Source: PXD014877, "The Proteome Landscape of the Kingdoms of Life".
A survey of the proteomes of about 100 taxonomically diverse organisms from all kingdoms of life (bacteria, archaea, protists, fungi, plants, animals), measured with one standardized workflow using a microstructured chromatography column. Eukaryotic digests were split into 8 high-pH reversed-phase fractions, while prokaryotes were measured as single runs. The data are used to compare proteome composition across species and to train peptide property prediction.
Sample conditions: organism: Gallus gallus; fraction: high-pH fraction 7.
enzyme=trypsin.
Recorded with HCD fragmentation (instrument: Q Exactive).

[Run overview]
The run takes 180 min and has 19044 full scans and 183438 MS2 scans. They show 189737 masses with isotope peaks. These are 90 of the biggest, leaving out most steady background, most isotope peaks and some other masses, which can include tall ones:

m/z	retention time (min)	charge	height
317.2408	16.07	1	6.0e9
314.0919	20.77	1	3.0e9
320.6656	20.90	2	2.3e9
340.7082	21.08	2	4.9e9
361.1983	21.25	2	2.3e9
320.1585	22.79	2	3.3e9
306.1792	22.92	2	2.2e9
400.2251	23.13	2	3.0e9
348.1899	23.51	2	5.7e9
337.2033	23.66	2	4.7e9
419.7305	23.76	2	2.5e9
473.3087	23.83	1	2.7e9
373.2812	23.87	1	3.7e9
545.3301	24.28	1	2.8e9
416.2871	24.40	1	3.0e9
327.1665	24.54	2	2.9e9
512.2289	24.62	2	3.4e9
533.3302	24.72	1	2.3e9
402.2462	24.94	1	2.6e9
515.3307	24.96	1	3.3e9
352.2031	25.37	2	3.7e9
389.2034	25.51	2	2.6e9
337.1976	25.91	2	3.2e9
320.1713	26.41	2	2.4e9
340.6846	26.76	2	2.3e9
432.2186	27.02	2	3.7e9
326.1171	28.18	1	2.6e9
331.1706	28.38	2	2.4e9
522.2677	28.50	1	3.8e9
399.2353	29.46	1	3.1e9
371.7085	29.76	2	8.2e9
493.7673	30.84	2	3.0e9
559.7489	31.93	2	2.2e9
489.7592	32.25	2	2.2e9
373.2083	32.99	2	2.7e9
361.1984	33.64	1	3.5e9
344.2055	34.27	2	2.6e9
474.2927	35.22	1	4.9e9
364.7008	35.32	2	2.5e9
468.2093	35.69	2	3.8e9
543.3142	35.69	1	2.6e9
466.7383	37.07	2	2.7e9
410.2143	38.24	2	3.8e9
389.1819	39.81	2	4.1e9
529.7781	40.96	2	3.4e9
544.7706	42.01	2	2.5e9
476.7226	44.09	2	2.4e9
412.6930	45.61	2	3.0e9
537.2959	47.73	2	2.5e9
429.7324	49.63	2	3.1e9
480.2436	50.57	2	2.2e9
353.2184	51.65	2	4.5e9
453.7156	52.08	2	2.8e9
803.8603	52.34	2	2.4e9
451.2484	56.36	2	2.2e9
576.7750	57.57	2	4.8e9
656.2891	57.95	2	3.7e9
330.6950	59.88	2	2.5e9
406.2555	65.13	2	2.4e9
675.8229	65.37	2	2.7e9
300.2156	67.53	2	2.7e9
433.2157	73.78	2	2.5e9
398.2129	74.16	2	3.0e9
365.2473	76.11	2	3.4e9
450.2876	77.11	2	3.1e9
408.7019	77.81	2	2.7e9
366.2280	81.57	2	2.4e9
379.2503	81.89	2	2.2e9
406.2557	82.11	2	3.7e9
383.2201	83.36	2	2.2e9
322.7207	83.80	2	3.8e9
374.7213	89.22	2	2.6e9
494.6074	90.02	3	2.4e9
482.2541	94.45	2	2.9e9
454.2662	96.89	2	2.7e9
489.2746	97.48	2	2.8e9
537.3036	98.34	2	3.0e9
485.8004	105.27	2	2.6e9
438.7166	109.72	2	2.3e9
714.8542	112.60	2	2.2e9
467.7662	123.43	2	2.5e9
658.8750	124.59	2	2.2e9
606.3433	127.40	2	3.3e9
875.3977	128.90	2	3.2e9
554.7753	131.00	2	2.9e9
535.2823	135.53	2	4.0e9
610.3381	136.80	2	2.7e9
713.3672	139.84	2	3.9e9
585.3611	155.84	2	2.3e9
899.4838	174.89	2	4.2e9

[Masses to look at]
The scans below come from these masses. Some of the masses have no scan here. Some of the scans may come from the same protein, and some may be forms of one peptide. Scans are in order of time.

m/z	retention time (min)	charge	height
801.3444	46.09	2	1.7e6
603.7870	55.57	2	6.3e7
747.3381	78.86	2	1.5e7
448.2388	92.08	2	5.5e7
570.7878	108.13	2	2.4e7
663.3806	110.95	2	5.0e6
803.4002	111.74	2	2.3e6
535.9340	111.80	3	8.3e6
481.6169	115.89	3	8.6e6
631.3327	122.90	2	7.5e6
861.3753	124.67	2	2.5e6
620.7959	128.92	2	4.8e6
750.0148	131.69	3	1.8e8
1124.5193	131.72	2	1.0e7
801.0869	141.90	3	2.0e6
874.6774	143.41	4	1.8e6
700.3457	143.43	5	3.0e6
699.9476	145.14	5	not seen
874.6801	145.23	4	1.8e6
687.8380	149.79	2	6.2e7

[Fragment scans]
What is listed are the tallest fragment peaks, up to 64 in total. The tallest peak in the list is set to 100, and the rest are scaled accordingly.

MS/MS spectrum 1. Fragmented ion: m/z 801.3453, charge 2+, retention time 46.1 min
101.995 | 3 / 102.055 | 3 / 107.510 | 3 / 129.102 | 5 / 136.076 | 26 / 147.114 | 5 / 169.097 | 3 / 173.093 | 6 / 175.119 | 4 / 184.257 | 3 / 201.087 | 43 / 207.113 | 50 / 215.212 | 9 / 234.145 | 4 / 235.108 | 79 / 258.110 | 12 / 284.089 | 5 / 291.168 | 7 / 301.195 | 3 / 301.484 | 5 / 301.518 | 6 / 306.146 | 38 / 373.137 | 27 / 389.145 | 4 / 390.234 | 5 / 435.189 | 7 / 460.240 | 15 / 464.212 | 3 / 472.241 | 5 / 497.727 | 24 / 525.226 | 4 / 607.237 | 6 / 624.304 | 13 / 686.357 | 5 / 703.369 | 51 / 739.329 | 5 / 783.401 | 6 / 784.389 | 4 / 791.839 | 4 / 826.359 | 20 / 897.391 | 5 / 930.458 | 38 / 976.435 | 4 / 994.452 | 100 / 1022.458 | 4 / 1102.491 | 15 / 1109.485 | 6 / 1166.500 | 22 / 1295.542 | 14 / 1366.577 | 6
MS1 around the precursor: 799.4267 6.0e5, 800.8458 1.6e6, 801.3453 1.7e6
Ions assigned: 147.114 = y1, 234.145 = y2, 291.168 = y3, 390.234 = y4, 624.304 = y6, 739.329 = y7, 826.359 = y8, 897.391 = y9, 994.452 = y10, 497.727 = y10++, 1109.485 = y11, 1166.500 = y12, 1295.542 = y13, 1366.577 = y14, 235.108 = b2, 306.146 = b3, 435.189 = b4, 607.237 = b6, 129.102 = y1-H2O, 930.458 = y10-CH4SO, 976.435 = y10-H2O, 207.113 = a2, 791.839 = parent-H2O++, 169.097 = PA internal, 173.093 = AE-CO internal, 201.087 = AE internal, 258.110 = AEG internal, 373.137 = AEGD internal, 102.055 = imm E, 136.076 = imm Y
Sequence: AYAEGDPASDSM[+15.9949]VGSK with an M+1 precursor (0.99)
Source protein: tRNA-splicing endonuclease subunit Sen2 (TSEN2, Q5ZIN2)

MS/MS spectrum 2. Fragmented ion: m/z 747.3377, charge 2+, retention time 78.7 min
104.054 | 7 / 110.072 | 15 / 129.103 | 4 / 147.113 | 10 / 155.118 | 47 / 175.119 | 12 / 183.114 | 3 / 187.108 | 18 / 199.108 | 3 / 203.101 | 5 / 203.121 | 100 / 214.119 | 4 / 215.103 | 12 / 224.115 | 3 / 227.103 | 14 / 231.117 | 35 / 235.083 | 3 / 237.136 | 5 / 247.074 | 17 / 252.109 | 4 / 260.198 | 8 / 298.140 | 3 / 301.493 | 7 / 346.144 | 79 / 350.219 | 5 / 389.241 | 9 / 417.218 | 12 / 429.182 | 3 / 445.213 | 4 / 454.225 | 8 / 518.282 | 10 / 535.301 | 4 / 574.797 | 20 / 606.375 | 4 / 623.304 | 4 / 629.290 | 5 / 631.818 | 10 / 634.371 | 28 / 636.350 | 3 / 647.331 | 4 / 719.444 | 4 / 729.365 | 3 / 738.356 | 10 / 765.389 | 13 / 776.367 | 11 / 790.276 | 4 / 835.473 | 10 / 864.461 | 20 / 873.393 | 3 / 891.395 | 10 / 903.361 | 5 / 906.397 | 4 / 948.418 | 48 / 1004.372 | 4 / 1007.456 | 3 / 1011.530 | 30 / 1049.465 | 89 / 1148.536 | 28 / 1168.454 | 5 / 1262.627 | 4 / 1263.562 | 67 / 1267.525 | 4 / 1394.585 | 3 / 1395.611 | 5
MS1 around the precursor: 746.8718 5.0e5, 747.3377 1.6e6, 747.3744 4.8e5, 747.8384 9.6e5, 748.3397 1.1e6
Ions assigned: 147.113 = y1, 260.198 = y2, 389.241 = y3, 518.282 = y4, 647.331 = y5, 776.367 = y6, 891.395 = y7, 948.418 = y8, 1049.465 = y9, 1148.536 = y10, 1263.562 = y11, 231.117 = b2, 346.144 = b3, 445.213 = b4, 129.103 = y1-H2O, 873.393 = y7-H2O, 203.121 = a2, 417.218 = a4, 187.108 = DV-CO internal, 215.103 = DV internal, 247.074 = MD internal, 104.054 = imm M
Sequence: VMDVTGDEEEEIK (0.99)
Source protein: non-specific serine/threonine protein kinase (TNIK, A0A8V0YFR6)

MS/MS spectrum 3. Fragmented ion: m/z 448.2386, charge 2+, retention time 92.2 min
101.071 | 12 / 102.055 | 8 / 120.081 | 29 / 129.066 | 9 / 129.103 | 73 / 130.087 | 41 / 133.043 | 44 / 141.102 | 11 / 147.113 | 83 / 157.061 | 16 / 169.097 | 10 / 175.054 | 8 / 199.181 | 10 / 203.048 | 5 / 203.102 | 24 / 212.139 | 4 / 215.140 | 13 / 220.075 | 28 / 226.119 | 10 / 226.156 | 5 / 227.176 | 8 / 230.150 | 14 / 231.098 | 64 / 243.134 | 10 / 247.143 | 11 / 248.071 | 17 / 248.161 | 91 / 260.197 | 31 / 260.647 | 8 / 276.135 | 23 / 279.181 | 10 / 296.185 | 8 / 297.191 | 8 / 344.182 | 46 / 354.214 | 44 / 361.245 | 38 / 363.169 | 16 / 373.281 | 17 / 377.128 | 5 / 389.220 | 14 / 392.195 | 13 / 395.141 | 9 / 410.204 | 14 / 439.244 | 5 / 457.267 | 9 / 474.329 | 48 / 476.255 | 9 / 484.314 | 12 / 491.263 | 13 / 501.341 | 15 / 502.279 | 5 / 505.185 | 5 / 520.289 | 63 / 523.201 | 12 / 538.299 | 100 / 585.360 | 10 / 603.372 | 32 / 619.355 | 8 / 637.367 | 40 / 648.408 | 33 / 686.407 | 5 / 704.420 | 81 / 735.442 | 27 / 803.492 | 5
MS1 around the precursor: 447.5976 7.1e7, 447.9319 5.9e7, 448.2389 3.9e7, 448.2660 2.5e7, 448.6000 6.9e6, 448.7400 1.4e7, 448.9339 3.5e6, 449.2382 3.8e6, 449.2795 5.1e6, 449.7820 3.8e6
Ions assigned: 147.113 = y1, 260.197 = y2, 373.281 = y3, 501.341 = y4, 648.408 = y5, 735.442 = y6, 248.071 = b2, 395.141 = b3, 523.201 = b4, 129.103 = y1-H2O, 130.087 = y1-NH3, 484.314 = y4-NH3, 377.128 = b3-H2O, 505.185 = b4-H2O, 133.043 = a1, 220.075 = a2, 363.169 = SFQ internal, 389.220 = FQI internal, 101.071 = imm Q, 120.081 = imm F
Sequence: C[+57.0215]SFQILK (0.90) / C[+57.0215]SFQLLK (0.10)
Source protein: Serine/threonine-protein phosphatase PP1-beta catalytic subunit (PPP1CB, P62207) (or a close relative)

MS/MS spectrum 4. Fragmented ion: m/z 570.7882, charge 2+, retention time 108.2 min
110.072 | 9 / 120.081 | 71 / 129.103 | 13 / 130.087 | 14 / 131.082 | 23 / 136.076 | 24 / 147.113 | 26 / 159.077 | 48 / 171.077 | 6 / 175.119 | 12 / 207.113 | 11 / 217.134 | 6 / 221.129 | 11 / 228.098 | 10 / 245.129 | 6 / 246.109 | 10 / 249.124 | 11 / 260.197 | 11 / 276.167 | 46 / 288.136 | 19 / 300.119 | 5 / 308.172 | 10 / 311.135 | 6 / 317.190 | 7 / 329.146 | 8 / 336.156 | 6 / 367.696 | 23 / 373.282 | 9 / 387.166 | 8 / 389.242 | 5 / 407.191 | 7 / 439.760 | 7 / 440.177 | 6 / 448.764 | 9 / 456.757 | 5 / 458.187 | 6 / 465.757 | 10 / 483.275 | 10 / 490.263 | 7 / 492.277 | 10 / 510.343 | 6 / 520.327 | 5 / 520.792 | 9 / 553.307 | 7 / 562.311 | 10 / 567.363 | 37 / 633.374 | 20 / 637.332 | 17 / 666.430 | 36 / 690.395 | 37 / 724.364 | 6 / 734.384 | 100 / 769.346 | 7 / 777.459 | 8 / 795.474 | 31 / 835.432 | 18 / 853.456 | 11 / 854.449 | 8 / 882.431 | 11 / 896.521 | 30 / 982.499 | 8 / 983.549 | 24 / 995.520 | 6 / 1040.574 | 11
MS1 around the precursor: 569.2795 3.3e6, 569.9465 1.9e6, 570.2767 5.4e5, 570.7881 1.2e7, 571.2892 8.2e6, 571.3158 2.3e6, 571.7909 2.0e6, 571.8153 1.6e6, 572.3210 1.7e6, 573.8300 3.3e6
Ions assigned: 175.119 = y1, 276.167 = y2, 490.263 = y4, 637.332 = y5, 734.384 = y6, 367.696 = y6++, 835.432 = y7, 982.499 = y8, 159.077 = b2, 407.191 = b4, 288.136 = b3-H2O, 131.082 = a2, 336.156 = SFT internal, 120.081 = imm F
Sequence: ASFTPFVDTR (0.99)
Source protein: non-specific serine/threonine protein kinase (TNIK, A0A8V0YFR6)

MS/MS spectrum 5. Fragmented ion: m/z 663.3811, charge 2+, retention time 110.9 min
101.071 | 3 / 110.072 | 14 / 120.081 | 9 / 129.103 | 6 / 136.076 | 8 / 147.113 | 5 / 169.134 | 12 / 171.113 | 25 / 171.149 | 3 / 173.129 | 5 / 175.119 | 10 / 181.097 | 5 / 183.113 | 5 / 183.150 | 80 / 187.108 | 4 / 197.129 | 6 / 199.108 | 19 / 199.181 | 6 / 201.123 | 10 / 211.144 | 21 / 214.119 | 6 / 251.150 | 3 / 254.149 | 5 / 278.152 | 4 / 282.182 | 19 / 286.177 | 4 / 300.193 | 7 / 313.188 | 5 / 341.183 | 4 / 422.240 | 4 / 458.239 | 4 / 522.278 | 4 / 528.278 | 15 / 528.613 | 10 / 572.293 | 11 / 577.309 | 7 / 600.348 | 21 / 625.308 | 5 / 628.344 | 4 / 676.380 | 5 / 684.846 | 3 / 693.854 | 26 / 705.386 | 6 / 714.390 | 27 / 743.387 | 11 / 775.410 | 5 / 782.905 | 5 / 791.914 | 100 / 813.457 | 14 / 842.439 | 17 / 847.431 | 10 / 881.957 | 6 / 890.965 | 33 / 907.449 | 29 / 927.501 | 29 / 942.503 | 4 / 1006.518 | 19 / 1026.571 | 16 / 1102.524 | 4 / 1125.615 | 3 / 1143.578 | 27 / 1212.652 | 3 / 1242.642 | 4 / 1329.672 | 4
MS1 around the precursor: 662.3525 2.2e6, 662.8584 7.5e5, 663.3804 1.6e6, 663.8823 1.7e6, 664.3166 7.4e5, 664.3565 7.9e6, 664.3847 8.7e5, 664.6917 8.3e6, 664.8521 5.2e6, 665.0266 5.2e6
Ions assigned: 175.119 = y1, 600.348 = y5, 714.390 = y6, 813.457 = y7, 927.501 = y8, 1026.571 = y9, 201.123 = b2, 300.193 = b3, 183.113 = b2-H2O, 282.182 = b3-H2O, 173.129 = a2, 286.177 = SVV internal, 313.188 = VVN internal
Sequence: ISVVNVNPTNIR (0.99)
Source protein: non-specific serine/threonine protein kinase (TNIK, A0A8V0YFR6)

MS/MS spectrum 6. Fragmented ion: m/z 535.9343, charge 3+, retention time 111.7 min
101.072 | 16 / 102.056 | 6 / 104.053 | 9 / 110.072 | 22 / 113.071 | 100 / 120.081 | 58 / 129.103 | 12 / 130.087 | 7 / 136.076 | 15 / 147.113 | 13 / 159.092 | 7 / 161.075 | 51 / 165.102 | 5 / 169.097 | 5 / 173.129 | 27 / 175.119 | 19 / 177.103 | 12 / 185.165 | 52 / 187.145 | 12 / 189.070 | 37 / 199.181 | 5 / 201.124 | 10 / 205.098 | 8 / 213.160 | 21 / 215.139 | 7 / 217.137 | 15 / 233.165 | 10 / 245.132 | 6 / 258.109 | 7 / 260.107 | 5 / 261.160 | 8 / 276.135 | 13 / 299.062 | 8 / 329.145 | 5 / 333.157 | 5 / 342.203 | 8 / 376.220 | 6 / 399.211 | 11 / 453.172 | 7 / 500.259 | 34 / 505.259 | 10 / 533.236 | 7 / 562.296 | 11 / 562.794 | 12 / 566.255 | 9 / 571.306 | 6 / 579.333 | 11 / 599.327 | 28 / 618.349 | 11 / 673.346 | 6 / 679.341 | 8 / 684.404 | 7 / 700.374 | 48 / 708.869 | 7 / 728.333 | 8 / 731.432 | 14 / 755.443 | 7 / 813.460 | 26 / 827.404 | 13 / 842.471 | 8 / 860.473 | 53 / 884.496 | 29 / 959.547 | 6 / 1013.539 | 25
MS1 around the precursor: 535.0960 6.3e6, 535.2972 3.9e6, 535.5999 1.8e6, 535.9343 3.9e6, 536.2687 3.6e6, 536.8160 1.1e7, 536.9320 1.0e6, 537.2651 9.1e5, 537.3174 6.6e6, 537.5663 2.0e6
Ions assigned: 175.119 = y1, 399.211 = y3, 500.259 = y4, 599.327 = y5, 700.374 = y6, 813.460 = y7, 884.496 = y8, 1013.539 = y9, 571.306 = y10++, 673.346 = y12++, 708.869 = y13++, 189.070 = b2, 260.107 = b3, 562.296 = y10-H2O++, 562.794 = y10-NH3++, 161.075 = a2, 173.129 = TV-CO internal, 177.103 = GF-CO internal, 187.145 = LT-CO internal, 201.124 = TV internal, 205.098 = GF internal, 215.139 = LT internal, 258.109 = QE internal, 276.135 = FQ internal, 329.145 = QEA internal, 333.157 = GFQ internal, 101.072 = imm Q, 102.056 = imm E, 104.053 = imm M, 110.072 = imm H, 120.081 = imm F
Sequence: GMAGFQEALTVTSHR with an M+1 precursor (0.99)
Source protein: non-specific serine/threonine protein kinase (TNIK, A0A8V0YFR6)

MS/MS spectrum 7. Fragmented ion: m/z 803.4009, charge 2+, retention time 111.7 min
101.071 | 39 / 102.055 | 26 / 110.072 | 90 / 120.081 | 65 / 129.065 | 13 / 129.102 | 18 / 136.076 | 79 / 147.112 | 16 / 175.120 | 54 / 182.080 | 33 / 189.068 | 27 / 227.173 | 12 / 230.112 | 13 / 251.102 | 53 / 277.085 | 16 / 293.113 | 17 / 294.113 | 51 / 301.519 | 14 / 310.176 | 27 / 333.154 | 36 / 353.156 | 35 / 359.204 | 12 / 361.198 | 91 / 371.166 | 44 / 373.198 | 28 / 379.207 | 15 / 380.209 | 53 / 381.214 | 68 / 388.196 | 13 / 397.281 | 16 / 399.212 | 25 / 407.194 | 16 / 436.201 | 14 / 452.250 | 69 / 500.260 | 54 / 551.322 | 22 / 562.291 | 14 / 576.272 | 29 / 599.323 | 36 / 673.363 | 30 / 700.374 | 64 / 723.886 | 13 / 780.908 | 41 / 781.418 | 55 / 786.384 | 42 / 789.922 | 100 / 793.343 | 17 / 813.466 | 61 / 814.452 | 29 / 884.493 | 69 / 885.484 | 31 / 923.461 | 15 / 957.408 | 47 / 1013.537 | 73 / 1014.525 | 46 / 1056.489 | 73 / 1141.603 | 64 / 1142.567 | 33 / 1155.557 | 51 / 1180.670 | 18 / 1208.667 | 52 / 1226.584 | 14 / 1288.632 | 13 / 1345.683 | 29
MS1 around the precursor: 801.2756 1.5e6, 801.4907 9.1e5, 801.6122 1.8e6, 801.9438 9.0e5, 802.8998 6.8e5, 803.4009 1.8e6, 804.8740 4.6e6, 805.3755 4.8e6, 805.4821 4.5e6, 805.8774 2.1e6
Ions assigned: 175.120 = y1, 399.212 = y3, 500.260 = y4, 599.323 = y5, 700.374 = y6, 813.466 = y7, 884.493 = y8, 1013.537 = y9, 1141.603 = y10, 1345.683 = y12, 189.068 = b2, 562.291 = y10-H2O++, 333.154 = GFQ internal, 101.071 = imm Q, 102.055 = imm E, 110.072 = imm H, 120.081 = imm F
Sequence: GMAGFQEALTVTSHR with an M+1 precursor (0.99)
Source protein: non-specific serine/threonine protein kinase (TNIK, A0A8V0YFR6)

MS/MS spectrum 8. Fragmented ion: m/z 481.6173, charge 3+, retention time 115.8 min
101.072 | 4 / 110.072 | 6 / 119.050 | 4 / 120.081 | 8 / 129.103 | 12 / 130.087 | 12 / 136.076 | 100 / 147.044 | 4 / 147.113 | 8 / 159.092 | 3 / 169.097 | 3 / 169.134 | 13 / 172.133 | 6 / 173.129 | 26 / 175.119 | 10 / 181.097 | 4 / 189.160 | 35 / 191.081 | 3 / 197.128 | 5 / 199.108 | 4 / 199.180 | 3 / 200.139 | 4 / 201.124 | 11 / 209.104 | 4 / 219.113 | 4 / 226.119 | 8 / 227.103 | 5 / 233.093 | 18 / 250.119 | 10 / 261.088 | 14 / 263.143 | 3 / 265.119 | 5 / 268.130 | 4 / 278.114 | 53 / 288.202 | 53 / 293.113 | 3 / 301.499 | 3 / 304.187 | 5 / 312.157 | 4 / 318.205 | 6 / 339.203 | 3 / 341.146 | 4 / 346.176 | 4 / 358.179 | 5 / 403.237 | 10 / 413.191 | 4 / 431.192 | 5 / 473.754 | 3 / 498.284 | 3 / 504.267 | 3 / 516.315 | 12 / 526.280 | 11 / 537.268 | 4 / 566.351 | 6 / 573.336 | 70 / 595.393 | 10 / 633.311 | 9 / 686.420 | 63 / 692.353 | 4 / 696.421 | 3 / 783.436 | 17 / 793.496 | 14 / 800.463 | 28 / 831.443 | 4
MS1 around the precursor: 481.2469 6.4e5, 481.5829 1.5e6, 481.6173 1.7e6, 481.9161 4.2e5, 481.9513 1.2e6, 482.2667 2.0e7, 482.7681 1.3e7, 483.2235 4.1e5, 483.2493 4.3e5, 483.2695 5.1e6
Ions assigned: 147.113 = y1, 793.496 = y7, 566.351 = y10++, 197.128 = b2, 312.157 = b3, 537.268 = b5, 129.103 = y1-H2O, 130.087 = y1-NH3, 169.134 = a2, 101.072 = imm Q, 110.072 = imm H
Sequence: PVDPQIPHLVTVK (0.50)
Source protein: non-specific serine/threonine protein kinase (TNIK, A0A8V0YFR6), if the peptide is right

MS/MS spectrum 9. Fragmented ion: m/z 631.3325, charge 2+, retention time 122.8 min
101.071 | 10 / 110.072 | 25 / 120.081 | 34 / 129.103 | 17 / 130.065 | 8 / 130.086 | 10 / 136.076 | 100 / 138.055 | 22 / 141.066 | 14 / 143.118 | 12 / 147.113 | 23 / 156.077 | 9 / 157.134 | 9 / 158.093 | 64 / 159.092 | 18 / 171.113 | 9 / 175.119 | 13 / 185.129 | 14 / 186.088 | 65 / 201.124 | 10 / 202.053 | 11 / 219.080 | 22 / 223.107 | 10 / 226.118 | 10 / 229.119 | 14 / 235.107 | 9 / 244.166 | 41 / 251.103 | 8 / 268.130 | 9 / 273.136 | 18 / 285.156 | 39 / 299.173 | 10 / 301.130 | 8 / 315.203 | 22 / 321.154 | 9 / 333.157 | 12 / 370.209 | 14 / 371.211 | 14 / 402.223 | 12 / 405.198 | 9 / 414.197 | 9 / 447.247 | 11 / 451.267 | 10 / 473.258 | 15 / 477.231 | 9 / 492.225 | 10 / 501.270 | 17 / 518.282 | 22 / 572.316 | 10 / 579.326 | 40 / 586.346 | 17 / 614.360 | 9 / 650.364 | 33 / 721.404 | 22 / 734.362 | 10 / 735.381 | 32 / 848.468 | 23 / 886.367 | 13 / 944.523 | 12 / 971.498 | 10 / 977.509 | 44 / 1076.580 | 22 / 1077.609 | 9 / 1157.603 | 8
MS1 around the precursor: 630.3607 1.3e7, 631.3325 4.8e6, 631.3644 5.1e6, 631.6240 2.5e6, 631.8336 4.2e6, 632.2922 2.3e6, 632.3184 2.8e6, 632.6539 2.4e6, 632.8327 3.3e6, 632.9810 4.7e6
Ions assigned: 147.113 = y1, 244.166 = y2, 315.203 = y3, 572.316 = y5, 735.381 = y6, 848.468 = y7, 977.509 = y8, 1076.580 = y9, 186.088 = b2, 285.156 = b3, 414.197 = b4, 129.103 = y1-H2O, 130.086 = y1-NH3, 268.130 = b3-NH3, 158.093 = a2, 143.118 = AV-CO internal, 171.113 = AV internal, 201.124 = VE-CO internal, 229.119 = VE internal, 235.107 = YA internal, 477.231 = EIYA internal, 492.225 = YAWA internal, 136.076 = imm Y, 159.092 = imm W
Sequence: NAVEIYAWAPK (0.99)
Source protein: non-specific serine/threonine protein kinase (TNIK, A0A8V0YFR6)

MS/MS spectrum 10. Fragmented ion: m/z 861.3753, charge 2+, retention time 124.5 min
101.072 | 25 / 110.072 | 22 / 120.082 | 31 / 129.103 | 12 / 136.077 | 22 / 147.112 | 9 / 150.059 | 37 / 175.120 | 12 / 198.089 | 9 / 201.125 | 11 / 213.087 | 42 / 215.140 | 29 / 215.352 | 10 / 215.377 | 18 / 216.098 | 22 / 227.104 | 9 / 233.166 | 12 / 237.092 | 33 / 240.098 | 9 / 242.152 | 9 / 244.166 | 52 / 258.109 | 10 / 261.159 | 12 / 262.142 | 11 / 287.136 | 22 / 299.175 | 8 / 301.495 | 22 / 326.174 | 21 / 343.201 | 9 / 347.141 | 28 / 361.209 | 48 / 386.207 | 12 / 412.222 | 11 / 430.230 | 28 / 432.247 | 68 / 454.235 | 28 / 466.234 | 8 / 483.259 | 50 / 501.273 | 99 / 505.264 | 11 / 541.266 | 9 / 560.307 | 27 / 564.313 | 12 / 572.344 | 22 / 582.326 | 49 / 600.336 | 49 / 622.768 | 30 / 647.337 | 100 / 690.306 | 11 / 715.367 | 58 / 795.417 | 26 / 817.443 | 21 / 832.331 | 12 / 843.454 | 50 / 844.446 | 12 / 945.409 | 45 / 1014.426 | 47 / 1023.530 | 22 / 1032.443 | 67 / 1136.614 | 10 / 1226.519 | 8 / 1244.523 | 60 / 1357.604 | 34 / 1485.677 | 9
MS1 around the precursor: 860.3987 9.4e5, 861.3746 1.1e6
Ions assigned: 150.059 = y1, 237.092 = y2, 690.306 = y6, 261.159 = b2, 832.331 = b7, 945.409 = b8, 1032.443 = b9, 1244.523 = b11, 622.768 = b11++, 1357.604 = b12, 1485.677 = b13, 347.141 = y3-H2O, 1014.426 = b9-H2O, 1226.519 = b11-H2O, 233.166 = a2, 326.174 = PDL internal, 541.266 = PDLQS internal, 101.072 = imm Q, 110.072 = imm H, 120.082 = imm F
Sequence: IFC[+57.0215]C[+57.0215]HGGLSPDLQSM (0.99)
Source protein: Serine/threonine-protein phosphatase PP1-beta catalytic subunit (PPP1CB, P62207) (or a close relative)

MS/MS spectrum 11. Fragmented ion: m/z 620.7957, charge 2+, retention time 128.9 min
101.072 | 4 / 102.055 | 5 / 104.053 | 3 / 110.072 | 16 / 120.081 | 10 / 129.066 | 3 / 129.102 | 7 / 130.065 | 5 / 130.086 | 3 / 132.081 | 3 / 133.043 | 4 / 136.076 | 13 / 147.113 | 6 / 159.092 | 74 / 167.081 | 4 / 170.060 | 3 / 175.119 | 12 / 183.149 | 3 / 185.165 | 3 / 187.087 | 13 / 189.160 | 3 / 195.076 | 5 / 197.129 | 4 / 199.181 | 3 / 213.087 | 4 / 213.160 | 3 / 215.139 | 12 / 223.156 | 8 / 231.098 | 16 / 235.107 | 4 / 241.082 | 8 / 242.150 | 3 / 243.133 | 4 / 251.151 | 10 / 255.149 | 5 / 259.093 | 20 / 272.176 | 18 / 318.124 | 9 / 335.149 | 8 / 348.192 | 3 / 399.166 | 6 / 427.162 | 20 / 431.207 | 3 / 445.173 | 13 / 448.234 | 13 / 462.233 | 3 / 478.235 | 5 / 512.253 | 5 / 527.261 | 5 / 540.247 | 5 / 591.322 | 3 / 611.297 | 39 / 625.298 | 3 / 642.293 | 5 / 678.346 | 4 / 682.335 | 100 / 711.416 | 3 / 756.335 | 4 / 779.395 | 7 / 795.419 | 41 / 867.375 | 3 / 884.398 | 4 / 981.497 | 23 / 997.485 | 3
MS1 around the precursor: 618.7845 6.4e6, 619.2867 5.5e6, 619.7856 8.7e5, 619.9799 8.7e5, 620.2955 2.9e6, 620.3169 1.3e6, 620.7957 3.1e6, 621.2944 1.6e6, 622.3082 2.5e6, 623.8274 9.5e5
Ions assigned: 175.119 = y1, 335.149 = y2, 448.234 = y3, 611.297 = y4, 682.335 = y5, 795.419 = y6, 981.497 = y7, 259.093 = b2, 445.173 = b3, 318.124 = y2-NH3, 431.207 = y3-NH3, 241.082 = b2-H2O, 427.162 = b3-H2O, 540.247 = b4-H2O, 102.055 = a1, 231.098 = a2, 235.107 = AY internal, 348.192 = IAY internal, 133.043 = imm C(cam), 136.076 = imm Y, 159.092 = imm W
Sequence: EEWIAYIC[+57.0215]R with an M+1 precursor (0.99)
Source protein: non-specific serine/threonine protein kinase (TNIK, A0A8V0YFR6) (or a close relative)

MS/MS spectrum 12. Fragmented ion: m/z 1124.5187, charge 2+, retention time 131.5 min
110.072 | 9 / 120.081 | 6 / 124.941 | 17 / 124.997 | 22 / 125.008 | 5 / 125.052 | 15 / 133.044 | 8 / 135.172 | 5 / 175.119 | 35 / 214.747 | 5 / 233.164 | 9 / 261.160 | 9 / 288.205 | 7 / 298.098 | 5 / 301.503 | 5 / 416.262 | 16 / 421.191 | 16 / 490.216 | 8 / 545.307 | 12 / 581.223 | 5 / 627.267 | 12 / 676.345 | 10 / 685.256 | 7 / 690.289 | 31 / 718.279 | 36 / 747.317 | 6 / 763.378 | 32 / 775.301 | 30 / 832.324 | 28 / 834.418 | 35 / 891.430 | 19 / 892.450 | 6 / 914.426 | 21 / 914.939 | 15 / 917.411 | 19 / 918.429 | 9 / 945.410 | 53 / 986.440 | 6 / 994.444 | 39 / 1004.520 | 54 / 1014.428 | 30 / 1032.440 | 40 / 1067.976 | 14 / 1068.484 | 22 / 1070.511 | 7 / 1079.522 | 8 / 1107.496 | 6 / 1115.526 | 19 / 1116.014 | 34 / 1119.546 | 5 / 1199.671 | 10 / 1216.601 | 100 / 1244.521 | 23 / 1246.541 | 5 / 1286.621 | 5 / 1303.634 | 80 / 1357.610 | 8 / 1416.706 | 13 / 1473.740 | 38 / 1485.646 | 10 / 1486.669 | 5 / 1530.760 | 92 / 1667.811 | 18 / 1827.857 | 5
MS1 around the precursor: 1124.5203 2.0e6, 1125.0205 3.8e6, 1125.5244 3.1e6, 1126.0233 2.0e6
Relative to scan 10, the neutral mass is about 526.29 Da heavier. The peaks in common include that scan's b2, b7, b8, b9, b11 and b12. Shifted by that mass: scan 10's y1 to 676.345 (y5 here), y2 to 763.378 (y6 here), y6 to 1216.601 (y10 here).
Ions assigned: 175.119 = y1, 288.205 = y2, 416.262 = y3, 545.307 = y4, 676.345 = y5, 763.378 = y6, 891.430 = y7, 1004.520 = y8, 1119.546 = y9, 1216.601 = y10, 1303.634 = y11, 1416.706 = y12, 1473.740 = y13, 1530.760 = y14, 1667.811 = y15, 834.418 = y15++, 1827.857 = y16, 914.426 = y16++, 994.444 = y17++, 1067.976 = y18++, 261.160 = b2, 421.191 = b3, 581.223 = b4, 718.279 = b5, 775.301 = b6, 832.324 = b7, 945.410 = b8, 1032.440 = b9, 1244.521 = b11, 1357.610 = b12, 1014.428 = b9-H2O, 233.164 = a2, 690.289 = a5, 917.411 = a8, 1116.014 = parent-NH3++, 298.098 = C[+57.0215]H internal, 110.072 = imm H, 120.081 = imm F, 133.044 = imm C(cam), 1068.484 = y18++ 13C
Sequence: IFC[+57.0215]C[+57.0215]HGGLSPDLQSMEQIR (0.99)
Source protein: Serine/threonine-protein phosphatase PP1-beta catalytic subunit (PPP1CB, P62207) (or a close relative)

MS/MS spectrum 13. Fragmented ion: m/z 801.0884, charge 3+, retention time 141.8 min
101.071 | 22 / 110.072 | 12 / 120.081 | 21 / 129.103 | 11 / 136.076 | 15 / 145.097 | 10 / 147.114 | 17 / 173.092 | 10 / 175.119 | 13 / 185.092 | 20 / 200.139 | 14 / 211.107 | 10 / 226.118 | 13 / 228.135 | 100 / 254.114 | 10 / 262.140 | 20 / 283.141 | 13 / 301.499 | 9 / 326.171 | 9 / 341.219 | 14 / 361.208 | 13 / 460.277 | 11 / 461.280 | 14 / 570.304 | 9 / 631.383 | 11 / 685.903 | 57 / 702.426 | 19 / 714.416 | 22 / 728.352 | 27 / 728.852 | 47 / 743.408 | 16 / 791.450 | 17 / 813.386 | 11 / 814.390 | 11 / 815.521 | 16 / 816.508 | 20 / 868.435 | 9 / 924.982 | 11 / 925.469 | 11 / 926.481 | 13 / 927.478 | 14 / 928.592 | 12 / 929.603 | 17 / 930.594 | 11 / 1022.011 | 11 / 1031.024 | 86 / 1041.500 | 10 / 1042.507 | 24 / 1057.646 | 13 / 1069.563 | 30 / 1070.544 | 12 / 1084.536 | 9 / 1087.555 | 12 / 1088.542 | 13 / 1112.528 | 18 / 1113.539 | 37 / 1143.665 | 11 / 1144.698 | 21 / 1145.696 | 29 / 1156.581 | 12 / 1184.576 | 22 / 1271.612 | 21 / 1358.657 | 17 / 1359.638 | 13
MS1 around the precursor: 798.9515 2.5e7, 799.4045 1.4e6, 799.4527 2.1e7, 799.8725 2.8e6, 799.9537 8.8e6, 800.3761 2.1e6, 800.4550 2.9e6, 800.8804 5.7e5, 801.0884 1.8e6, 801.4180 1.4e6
Ions assigned: 175.119 = y1, 743.408 = y7, 1069.563 = y11, 1156.581 = y12, 868.435 = y17++, 924.982 = y18++, 1031.024 = y20++, 1087.555 = y21++, 228.135 = b2, 341.219 = b3, 1022.011 = y20-H2O++, 211.107 = b2-NH3, 200.139 = a2, 226.118 = PAG internal, 326.171 = LPD internal, 101.071 = imm Q, 110.072 = imm H
Sequence: INLPDLVQQSHSPAGTPTEALGR (0.90)
Source protein: non-specific serine/threonine protein kinase (TNIK, A0A8V0YFR6)

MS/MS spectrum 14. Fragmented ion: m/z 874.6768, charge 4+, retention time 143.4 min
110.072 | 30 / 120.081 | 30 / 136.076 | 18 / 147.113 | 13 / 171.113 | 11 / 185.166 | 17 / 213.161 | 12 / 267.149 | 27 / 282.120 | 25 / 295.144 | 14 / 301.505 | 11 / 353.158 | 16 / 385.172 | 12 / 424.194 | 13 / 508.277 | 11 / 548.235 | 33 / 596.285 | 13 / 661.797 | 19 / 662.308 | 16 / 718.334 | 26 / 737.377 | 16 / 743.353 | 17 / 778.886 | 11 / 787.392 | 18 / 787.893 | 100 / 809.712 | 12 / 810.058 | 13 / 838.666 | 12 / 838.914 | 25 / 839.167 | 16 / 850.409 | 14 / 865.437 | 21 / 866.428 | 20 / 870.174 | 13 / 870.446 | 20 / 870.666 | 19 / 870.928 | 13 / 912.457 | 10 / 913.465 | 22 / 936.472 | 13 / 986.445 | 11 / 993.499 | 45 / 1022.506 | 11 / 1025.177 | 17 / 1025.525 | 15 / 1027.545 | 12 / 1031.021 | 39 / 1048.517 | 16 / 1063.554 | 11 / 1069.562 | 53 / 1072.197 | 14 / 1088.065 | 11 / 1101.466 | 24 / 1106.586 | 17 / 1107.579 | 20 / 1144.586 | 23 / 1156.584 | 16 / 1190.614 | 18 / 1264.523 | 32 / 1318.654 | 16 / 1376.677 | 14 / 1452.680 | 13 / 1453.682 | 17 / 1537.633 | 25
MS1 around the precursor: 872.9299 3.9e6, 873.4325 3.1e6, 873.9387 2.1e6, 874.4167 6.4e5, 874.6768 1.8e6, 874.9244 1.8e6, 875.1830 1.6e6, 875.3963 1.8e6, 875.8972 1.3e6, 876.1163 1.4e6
Relative to scan 13, the neutral mass is about 1094.43 Da heavier. The peaks in common include scan 13's y11, y12 and y20++.
Ions assigned: 1069.562 = y11, 1156.584 = y12, 1031.021 = y20++, 1144.586 = y22++, 1048.517 = y31+++, 1072.197 = y32+++, 838.666 = y33++++, 282.120 = b3, 353.158 = b4, 424.194 = b5, 548.235 = b12++, 661.797 = b14++, 718.334 = b15++, 809.712 = b24+++, 1022.506 = y20-NH3++, 870.174 = parent-H2O++++, 110.072 = imm H, 120.081 = imm F, 838.914 = y33++++ 13C, 839.167 = y33++++ 13C2
Sequence: SGHAASN[+0.9840]GFAGHINLPDLVQQSHSPAGTPTEALGR (0.80)
Source protein: non-specific serine/threonine protein kinase (TNIK, A0A8V0YFR6), if the peptide is right

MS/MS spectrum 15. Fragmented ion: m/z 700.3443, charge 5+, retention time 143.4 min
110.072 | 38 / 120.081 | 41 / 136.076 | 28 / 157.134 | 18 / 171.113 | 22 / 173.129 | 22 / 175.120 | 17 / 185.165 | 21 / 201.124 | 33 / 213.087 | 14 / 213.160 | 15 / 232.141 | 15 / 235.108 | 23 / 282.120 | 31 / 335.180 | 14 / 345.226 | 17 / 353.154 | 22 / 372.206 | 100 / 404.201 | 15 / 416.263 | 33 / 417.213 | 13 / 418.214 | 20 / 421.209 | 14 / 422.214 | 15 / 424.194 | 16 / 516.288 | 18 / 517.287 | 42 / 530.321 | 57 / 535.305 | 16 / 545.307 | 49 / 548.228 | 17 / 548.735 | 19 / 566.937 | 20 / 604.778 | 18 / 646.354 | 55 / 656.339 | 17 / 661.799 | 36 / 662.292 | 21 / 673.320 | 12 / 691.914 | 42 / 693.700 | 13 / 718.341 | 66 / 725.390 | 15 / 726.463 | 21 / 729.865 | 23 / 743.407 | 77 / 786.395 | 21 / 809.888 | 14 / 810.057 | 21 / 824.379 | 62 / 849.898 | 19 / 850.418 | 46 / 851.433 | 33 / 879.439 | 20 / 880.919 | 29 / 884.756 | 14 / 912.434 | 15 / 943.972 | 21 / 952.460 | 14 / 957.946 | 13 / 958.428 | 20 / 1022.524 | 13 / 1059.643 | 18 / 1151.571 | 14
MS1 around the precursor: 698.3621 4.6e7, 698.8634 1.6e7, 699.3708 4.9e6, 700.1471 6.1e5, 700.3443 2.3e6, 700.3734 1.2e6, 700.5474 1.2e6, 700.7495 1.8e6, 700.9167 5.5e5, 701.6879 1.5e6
Ions assigned: 175.120 = y1, 232.141 = y2, 345.226 = y3, 416.263 = y4, 545.307 = y5, 646.354 = y6, 743.407 = y7, 372.206 = y7++, 282.120 = b3, 353.154 = b4, 424.194 = b5, 548.228 = b12++, 604.778 = b13++, 661.799 = b14++, 718.341 = b15++, 824.379 = b17++, 880.919 = b18++, 884.756 = b27+++, 1022.524 = y20-NH3++, 171.113 = LG internal, 185.165 = LV-CO internal, 213.087 = PD internal, 213.160 = LV internal, 422.214 = GHIN internal, 110.072 = imm H, 120.081 = imm F
Sequence: SGHAASN[+0.9840]GFAGHINLPDLVQQSHSPAGTPTEALGR with an M+2 precursor (0.90)
Source protein: non-specific serine/threonine protein kinase (TNIK, A0A8V0YFR6)

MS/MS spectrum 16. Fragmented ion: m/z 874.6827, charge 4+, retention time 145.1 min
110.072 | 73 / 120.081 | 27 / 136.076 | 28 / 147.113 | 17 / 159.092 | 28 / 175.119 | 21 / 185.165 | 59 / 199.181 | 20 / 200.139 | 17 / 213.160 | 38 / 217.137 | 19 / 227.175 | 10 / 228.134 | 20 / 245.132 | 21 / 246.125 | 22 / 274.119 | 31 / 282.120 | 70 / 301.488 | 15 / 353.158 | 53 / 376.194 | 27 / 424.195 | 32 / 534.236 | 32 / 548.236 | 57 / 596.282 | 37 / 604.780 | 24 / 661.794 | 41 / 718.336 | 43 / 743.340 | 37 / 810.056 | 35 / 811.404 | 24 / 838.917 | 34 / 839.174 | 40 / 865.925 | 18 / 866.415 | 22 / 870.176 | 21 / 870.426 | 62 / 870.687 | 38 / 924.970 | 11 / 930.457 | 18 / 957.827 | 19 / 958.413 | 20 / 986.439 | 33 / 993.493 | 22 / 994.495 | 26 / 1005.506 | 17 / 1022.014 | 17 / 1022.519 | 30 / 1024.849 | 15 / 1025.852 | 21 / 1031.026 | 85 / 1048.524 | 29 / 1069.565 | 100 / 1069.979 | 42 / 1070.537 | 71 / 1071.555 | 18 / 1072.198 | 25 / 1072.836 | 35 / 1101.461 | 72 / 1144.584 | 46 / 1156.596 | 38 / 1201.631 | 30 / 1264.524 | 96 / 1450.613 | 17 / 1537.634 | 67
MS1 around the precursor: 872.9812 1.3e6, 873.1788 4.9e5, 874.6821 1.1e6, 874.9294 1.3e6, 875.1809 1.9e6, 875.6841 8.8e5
Against scan 13, the neutral mass is about 1094.46 Da heavier. Recurring here: scan 13's y1, y11, y12, y18++ and y20++.
Ions assigned: 175.119 = y1, 1069.565 = y11, 1156.596 = y12, 924.970 = y18++, 1031.026 = y20++, 1144.584 = y22++, 1024.849 = y30+++, 1048.524 = y31+++, 1072.198 = y32+++, 282.120 = b3, 353.158 = b4, 424.195 = b5, 958.413 = b11, 548.236 = b12++, 604.780 = b13++, 661.794 = b14++, 718.336 = b15++, 930.457 = b19++, 994.495 = b20++, 1022.014 = y20-H2O++, 1022.519 = y20-NH3++, 870.176 = parent-H2O++++, 870.426 = parent-NH3++++, 185.165 = LV-CO internal, 200.139 = IN-CO internal, 213.160 = LV internal, 228.134 = IN internal, 110.072 = imm H, 120.081 = imm F
Sequence: SGHAASN[+0.9840]GFAGHINLPDLVQQSHSPAGTPTEALGR (0.80)
Source protein: non-specific serine/threonine protein kinase (TNIK, A0A8V0YFR6), if the peptide is right

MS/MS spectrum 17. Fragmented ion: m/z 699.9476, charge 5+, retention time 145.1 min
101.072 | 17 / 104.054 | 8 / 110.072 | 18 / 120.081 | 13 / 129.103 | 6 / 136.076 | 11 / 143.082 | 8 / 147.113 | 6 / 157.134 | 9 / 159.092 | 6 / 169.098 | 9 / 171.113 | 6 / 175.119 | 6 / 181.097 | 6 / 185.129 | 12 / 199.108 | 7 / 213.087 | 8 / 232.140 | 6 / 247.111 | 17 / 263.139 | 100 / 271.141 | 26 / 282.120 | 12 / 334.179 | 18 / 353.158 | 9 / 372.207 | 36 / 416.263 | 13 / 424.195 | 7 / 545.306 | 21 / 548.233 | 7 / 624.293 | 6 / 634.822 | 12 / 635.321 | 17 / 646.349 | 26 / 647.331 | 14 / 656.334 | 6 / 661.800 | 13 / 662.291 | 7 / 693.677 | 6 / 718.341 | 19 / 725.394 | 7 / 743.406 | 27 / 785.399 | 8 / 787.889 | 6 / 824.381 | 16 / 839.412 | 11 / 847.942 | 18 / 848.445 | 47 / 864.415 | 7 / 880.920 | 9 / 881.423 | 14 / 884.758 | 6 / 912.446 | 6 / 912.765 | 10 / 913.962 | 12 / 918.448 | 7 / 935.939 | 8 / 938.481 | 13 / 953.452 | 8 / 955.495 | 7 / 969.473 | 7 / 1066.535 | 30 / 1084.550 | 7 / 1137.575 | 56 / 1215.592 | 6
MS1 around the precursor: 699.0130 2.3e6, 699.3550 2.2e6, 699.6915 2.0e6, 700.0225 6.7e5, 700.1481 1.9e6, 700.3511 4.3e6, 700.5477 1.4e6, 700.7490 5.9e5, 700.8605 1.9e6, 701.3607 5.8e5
Ions assigned: 175.119 = y1, 232.140 = y2, 416.263 = y4, 545.306 = y5, 646.349 = y6, 743.406 = y7, 372.207 = y7++, 647.331 = y13++, 938.481 = y27+++, 282.120 = b3, 353.158 = b4, 424.195 = b5, 548.233 = b12++, 661.800 = b14++, 718.341 = b15++, 824.381 = b17++, 880.920 = b18++, 884.758 = b27+++, 918.448 = b28+++, 725.394 = y7-H2O, 247.111 = b6-H2O++, 101.072 = imm Q, 110.072 = imm H, 120.081 = imm F, 881.423 = b18++ 13C
Sequence: SGHAASN[+0.9840]GFAGHINLPDLVQQSHSPAGTPTEALGR (0.85)
Source protein: non-specific serine/threonine protein kinase (TNIK, A0A8V0YFR6)

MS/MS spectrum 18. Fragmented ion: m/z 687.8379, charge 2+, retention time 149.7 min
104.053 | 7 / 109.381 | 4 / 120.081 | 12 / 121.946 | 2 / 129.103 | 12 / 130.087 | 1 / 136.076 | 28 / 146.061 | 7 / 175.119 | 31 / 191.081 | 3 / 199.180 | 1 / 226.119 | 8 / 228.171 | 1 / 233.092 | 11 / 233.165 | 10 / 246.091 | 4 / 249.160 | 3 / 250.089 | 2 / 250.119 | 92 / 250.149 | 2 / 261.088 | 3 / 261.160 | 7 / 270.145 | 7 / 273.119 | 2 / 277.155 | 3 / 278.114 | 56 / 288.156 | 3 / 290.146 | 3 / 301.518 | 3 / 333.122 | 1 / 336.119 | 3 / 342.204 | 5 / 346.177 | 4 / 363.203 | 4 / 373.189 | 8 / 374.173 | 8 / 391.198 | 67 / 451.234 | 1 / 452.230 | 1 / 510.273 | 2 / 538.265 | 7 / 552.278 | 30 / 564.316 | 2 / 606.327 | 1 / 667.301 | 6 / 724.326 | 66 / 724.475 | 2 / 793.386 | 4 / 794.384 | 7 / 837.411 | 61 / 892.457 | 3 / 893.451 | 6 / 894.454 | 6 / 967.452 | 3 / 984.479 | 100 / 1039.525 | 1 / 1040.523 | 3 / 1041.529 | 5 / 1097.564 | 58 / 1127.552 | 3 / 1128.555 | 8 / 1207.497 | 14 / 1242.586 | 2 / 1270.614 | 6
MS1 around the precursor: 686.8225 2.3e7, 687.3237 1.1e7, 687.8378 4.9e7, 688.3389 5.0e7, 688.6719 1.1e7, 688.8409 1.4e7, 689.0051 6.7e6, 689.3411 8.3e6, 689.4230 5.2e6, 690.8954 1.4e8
Ions assigned: 175.119 = y1, 290.146 = y2, 552.278 = y4, 667.301 = y5, 724.326 = y6, 837.411 = y7, 984.479 = y8, 1097.564 = y9, 278.114 = b2, 391.198 = b3, 538.265 = b4, 273.119 = y2-NH3, 967.452 = y8-NH3, 261.088 = b2-NH3, 373.189 = b3-H2O, 374.173 = b3-NH3, 250.119 = a2, 363.203 = a3, 510.273 = a4, 233.165 = LF-CO internal, 249.160 = YL-CO internal, 261.160 = LF internal, 277.155 = YL internal, 336.119 = GDY internal, 120.081 = imm F, 136.076 = imm Y
Sequence: NYLFLGDYVDR (0.98)
Source protein: Serine/threonine-protein phosphatase PP1-beta catalytic subunit (PPP1CB, P62207) (or a close relative)
Looks chimeric with: MNSFVNDIFER/2 at m/z 686.32, with 246.091 = b2, 333.122 = b3, 451.234 = y3, 564.316 = y4, 793.386 = y6, 892.457 = y7, 1039.525 = y8

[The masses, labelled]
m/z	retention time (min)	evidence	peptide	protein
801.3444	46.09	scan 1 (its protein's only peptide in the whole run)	AYAEGDPASDSM[+15.9949]VGSK with an M+1 precursor	TSEN2 (rests on one peptide)
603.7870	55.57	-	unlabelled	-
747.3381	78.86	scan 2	VMDVTGDEEEEIK	TNIK
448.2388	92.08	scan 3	C[+57.0215]SFQILK	PPP1CB (or a close relative)
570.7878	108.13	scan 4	ASFTPFVDTR	TNIK
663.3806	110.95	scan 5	ISVVNVNPTNIR	TNIK
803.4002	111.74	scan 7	GMAGFQEALTVTSHR with an M+1 precursor	TNIK
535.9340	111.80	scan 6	GMAGFQEALTVTSHR with an M+1 precursor	TNIK
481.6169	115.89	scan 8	PVDPQIPHLVTVK (only a guess)	TNIK, if the peptide is right
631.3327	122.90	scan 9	NAVEIYAWAPK	TNIK
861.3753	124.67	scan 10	IFC[+57.0215]C[+57.0215]HGGLSPDLQSM	PPP1CB (or a close relative)
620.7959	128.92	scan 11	EEWIAYIC[+57.0215]R with an M+1 precursor	TNIK (or a close relative)
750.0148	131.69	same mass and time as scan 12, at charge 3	IFC[+57.0215]C[+57.0215]HGGLSPDLQSMEQIR	PPP1CB (or a close relative)
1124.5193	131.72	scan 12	IFC[+57.0215]C[+57.0215]HGGLSPDLQSMEQIR	PPP1CB (or a close relative)
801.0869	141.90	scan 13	INLPDLVQQSHSPAGTPTEALGR	TNIK
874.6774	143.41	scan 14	SGHAASN[+0.9840]GFAGHINLPDLVQQSHSPAGTPTEALGR (uncertain)	TNIK, if the peptide is right
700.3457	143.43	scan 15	SGHAASN[+0.9840]GFAGHINLPDLVQQSHSPAGTPTEALGR with an M+2 precursor	TNIK
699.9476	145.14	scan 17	SGHAASN[+0.9840]GFAGHINLPDLVQQSHSPAGTPTEALGR	TNIK
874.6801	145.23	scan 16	SGHAASN[+0.9840]GFAGHINLPDLVQQSHSPAGTPTEALGR (uncertain)	TNIK, if the peptide is right
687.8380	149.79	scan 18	NYLFLGDYVDR	PPP1CB (or a close relative)

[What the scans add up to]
- Scans 2, 4, 5, 6, 7, 9, 11, 13, 15 and 17: 8 peptides of non-specific serine/threonine protein kinase (TNIK, A0A8V0YFR6). These scans cover residues 55-67, 127-135, 622-636, 921-955, 977-986, 1027-1038 and 1171-1181 of its 1367 residues. 1 of the peptides could also come from a close relative. Scans 8, 14 and 16 may belong here too.
- Scans 3, 10, 12 and 18: 4 peptides of Serine/threonine-protein phosphatase PP1-beta catalytic subunit (PPP1CB, P62207). These scans cover residues 85-95, 168-186 and 290-296 of its 327 residues. Each could also come from a close relative.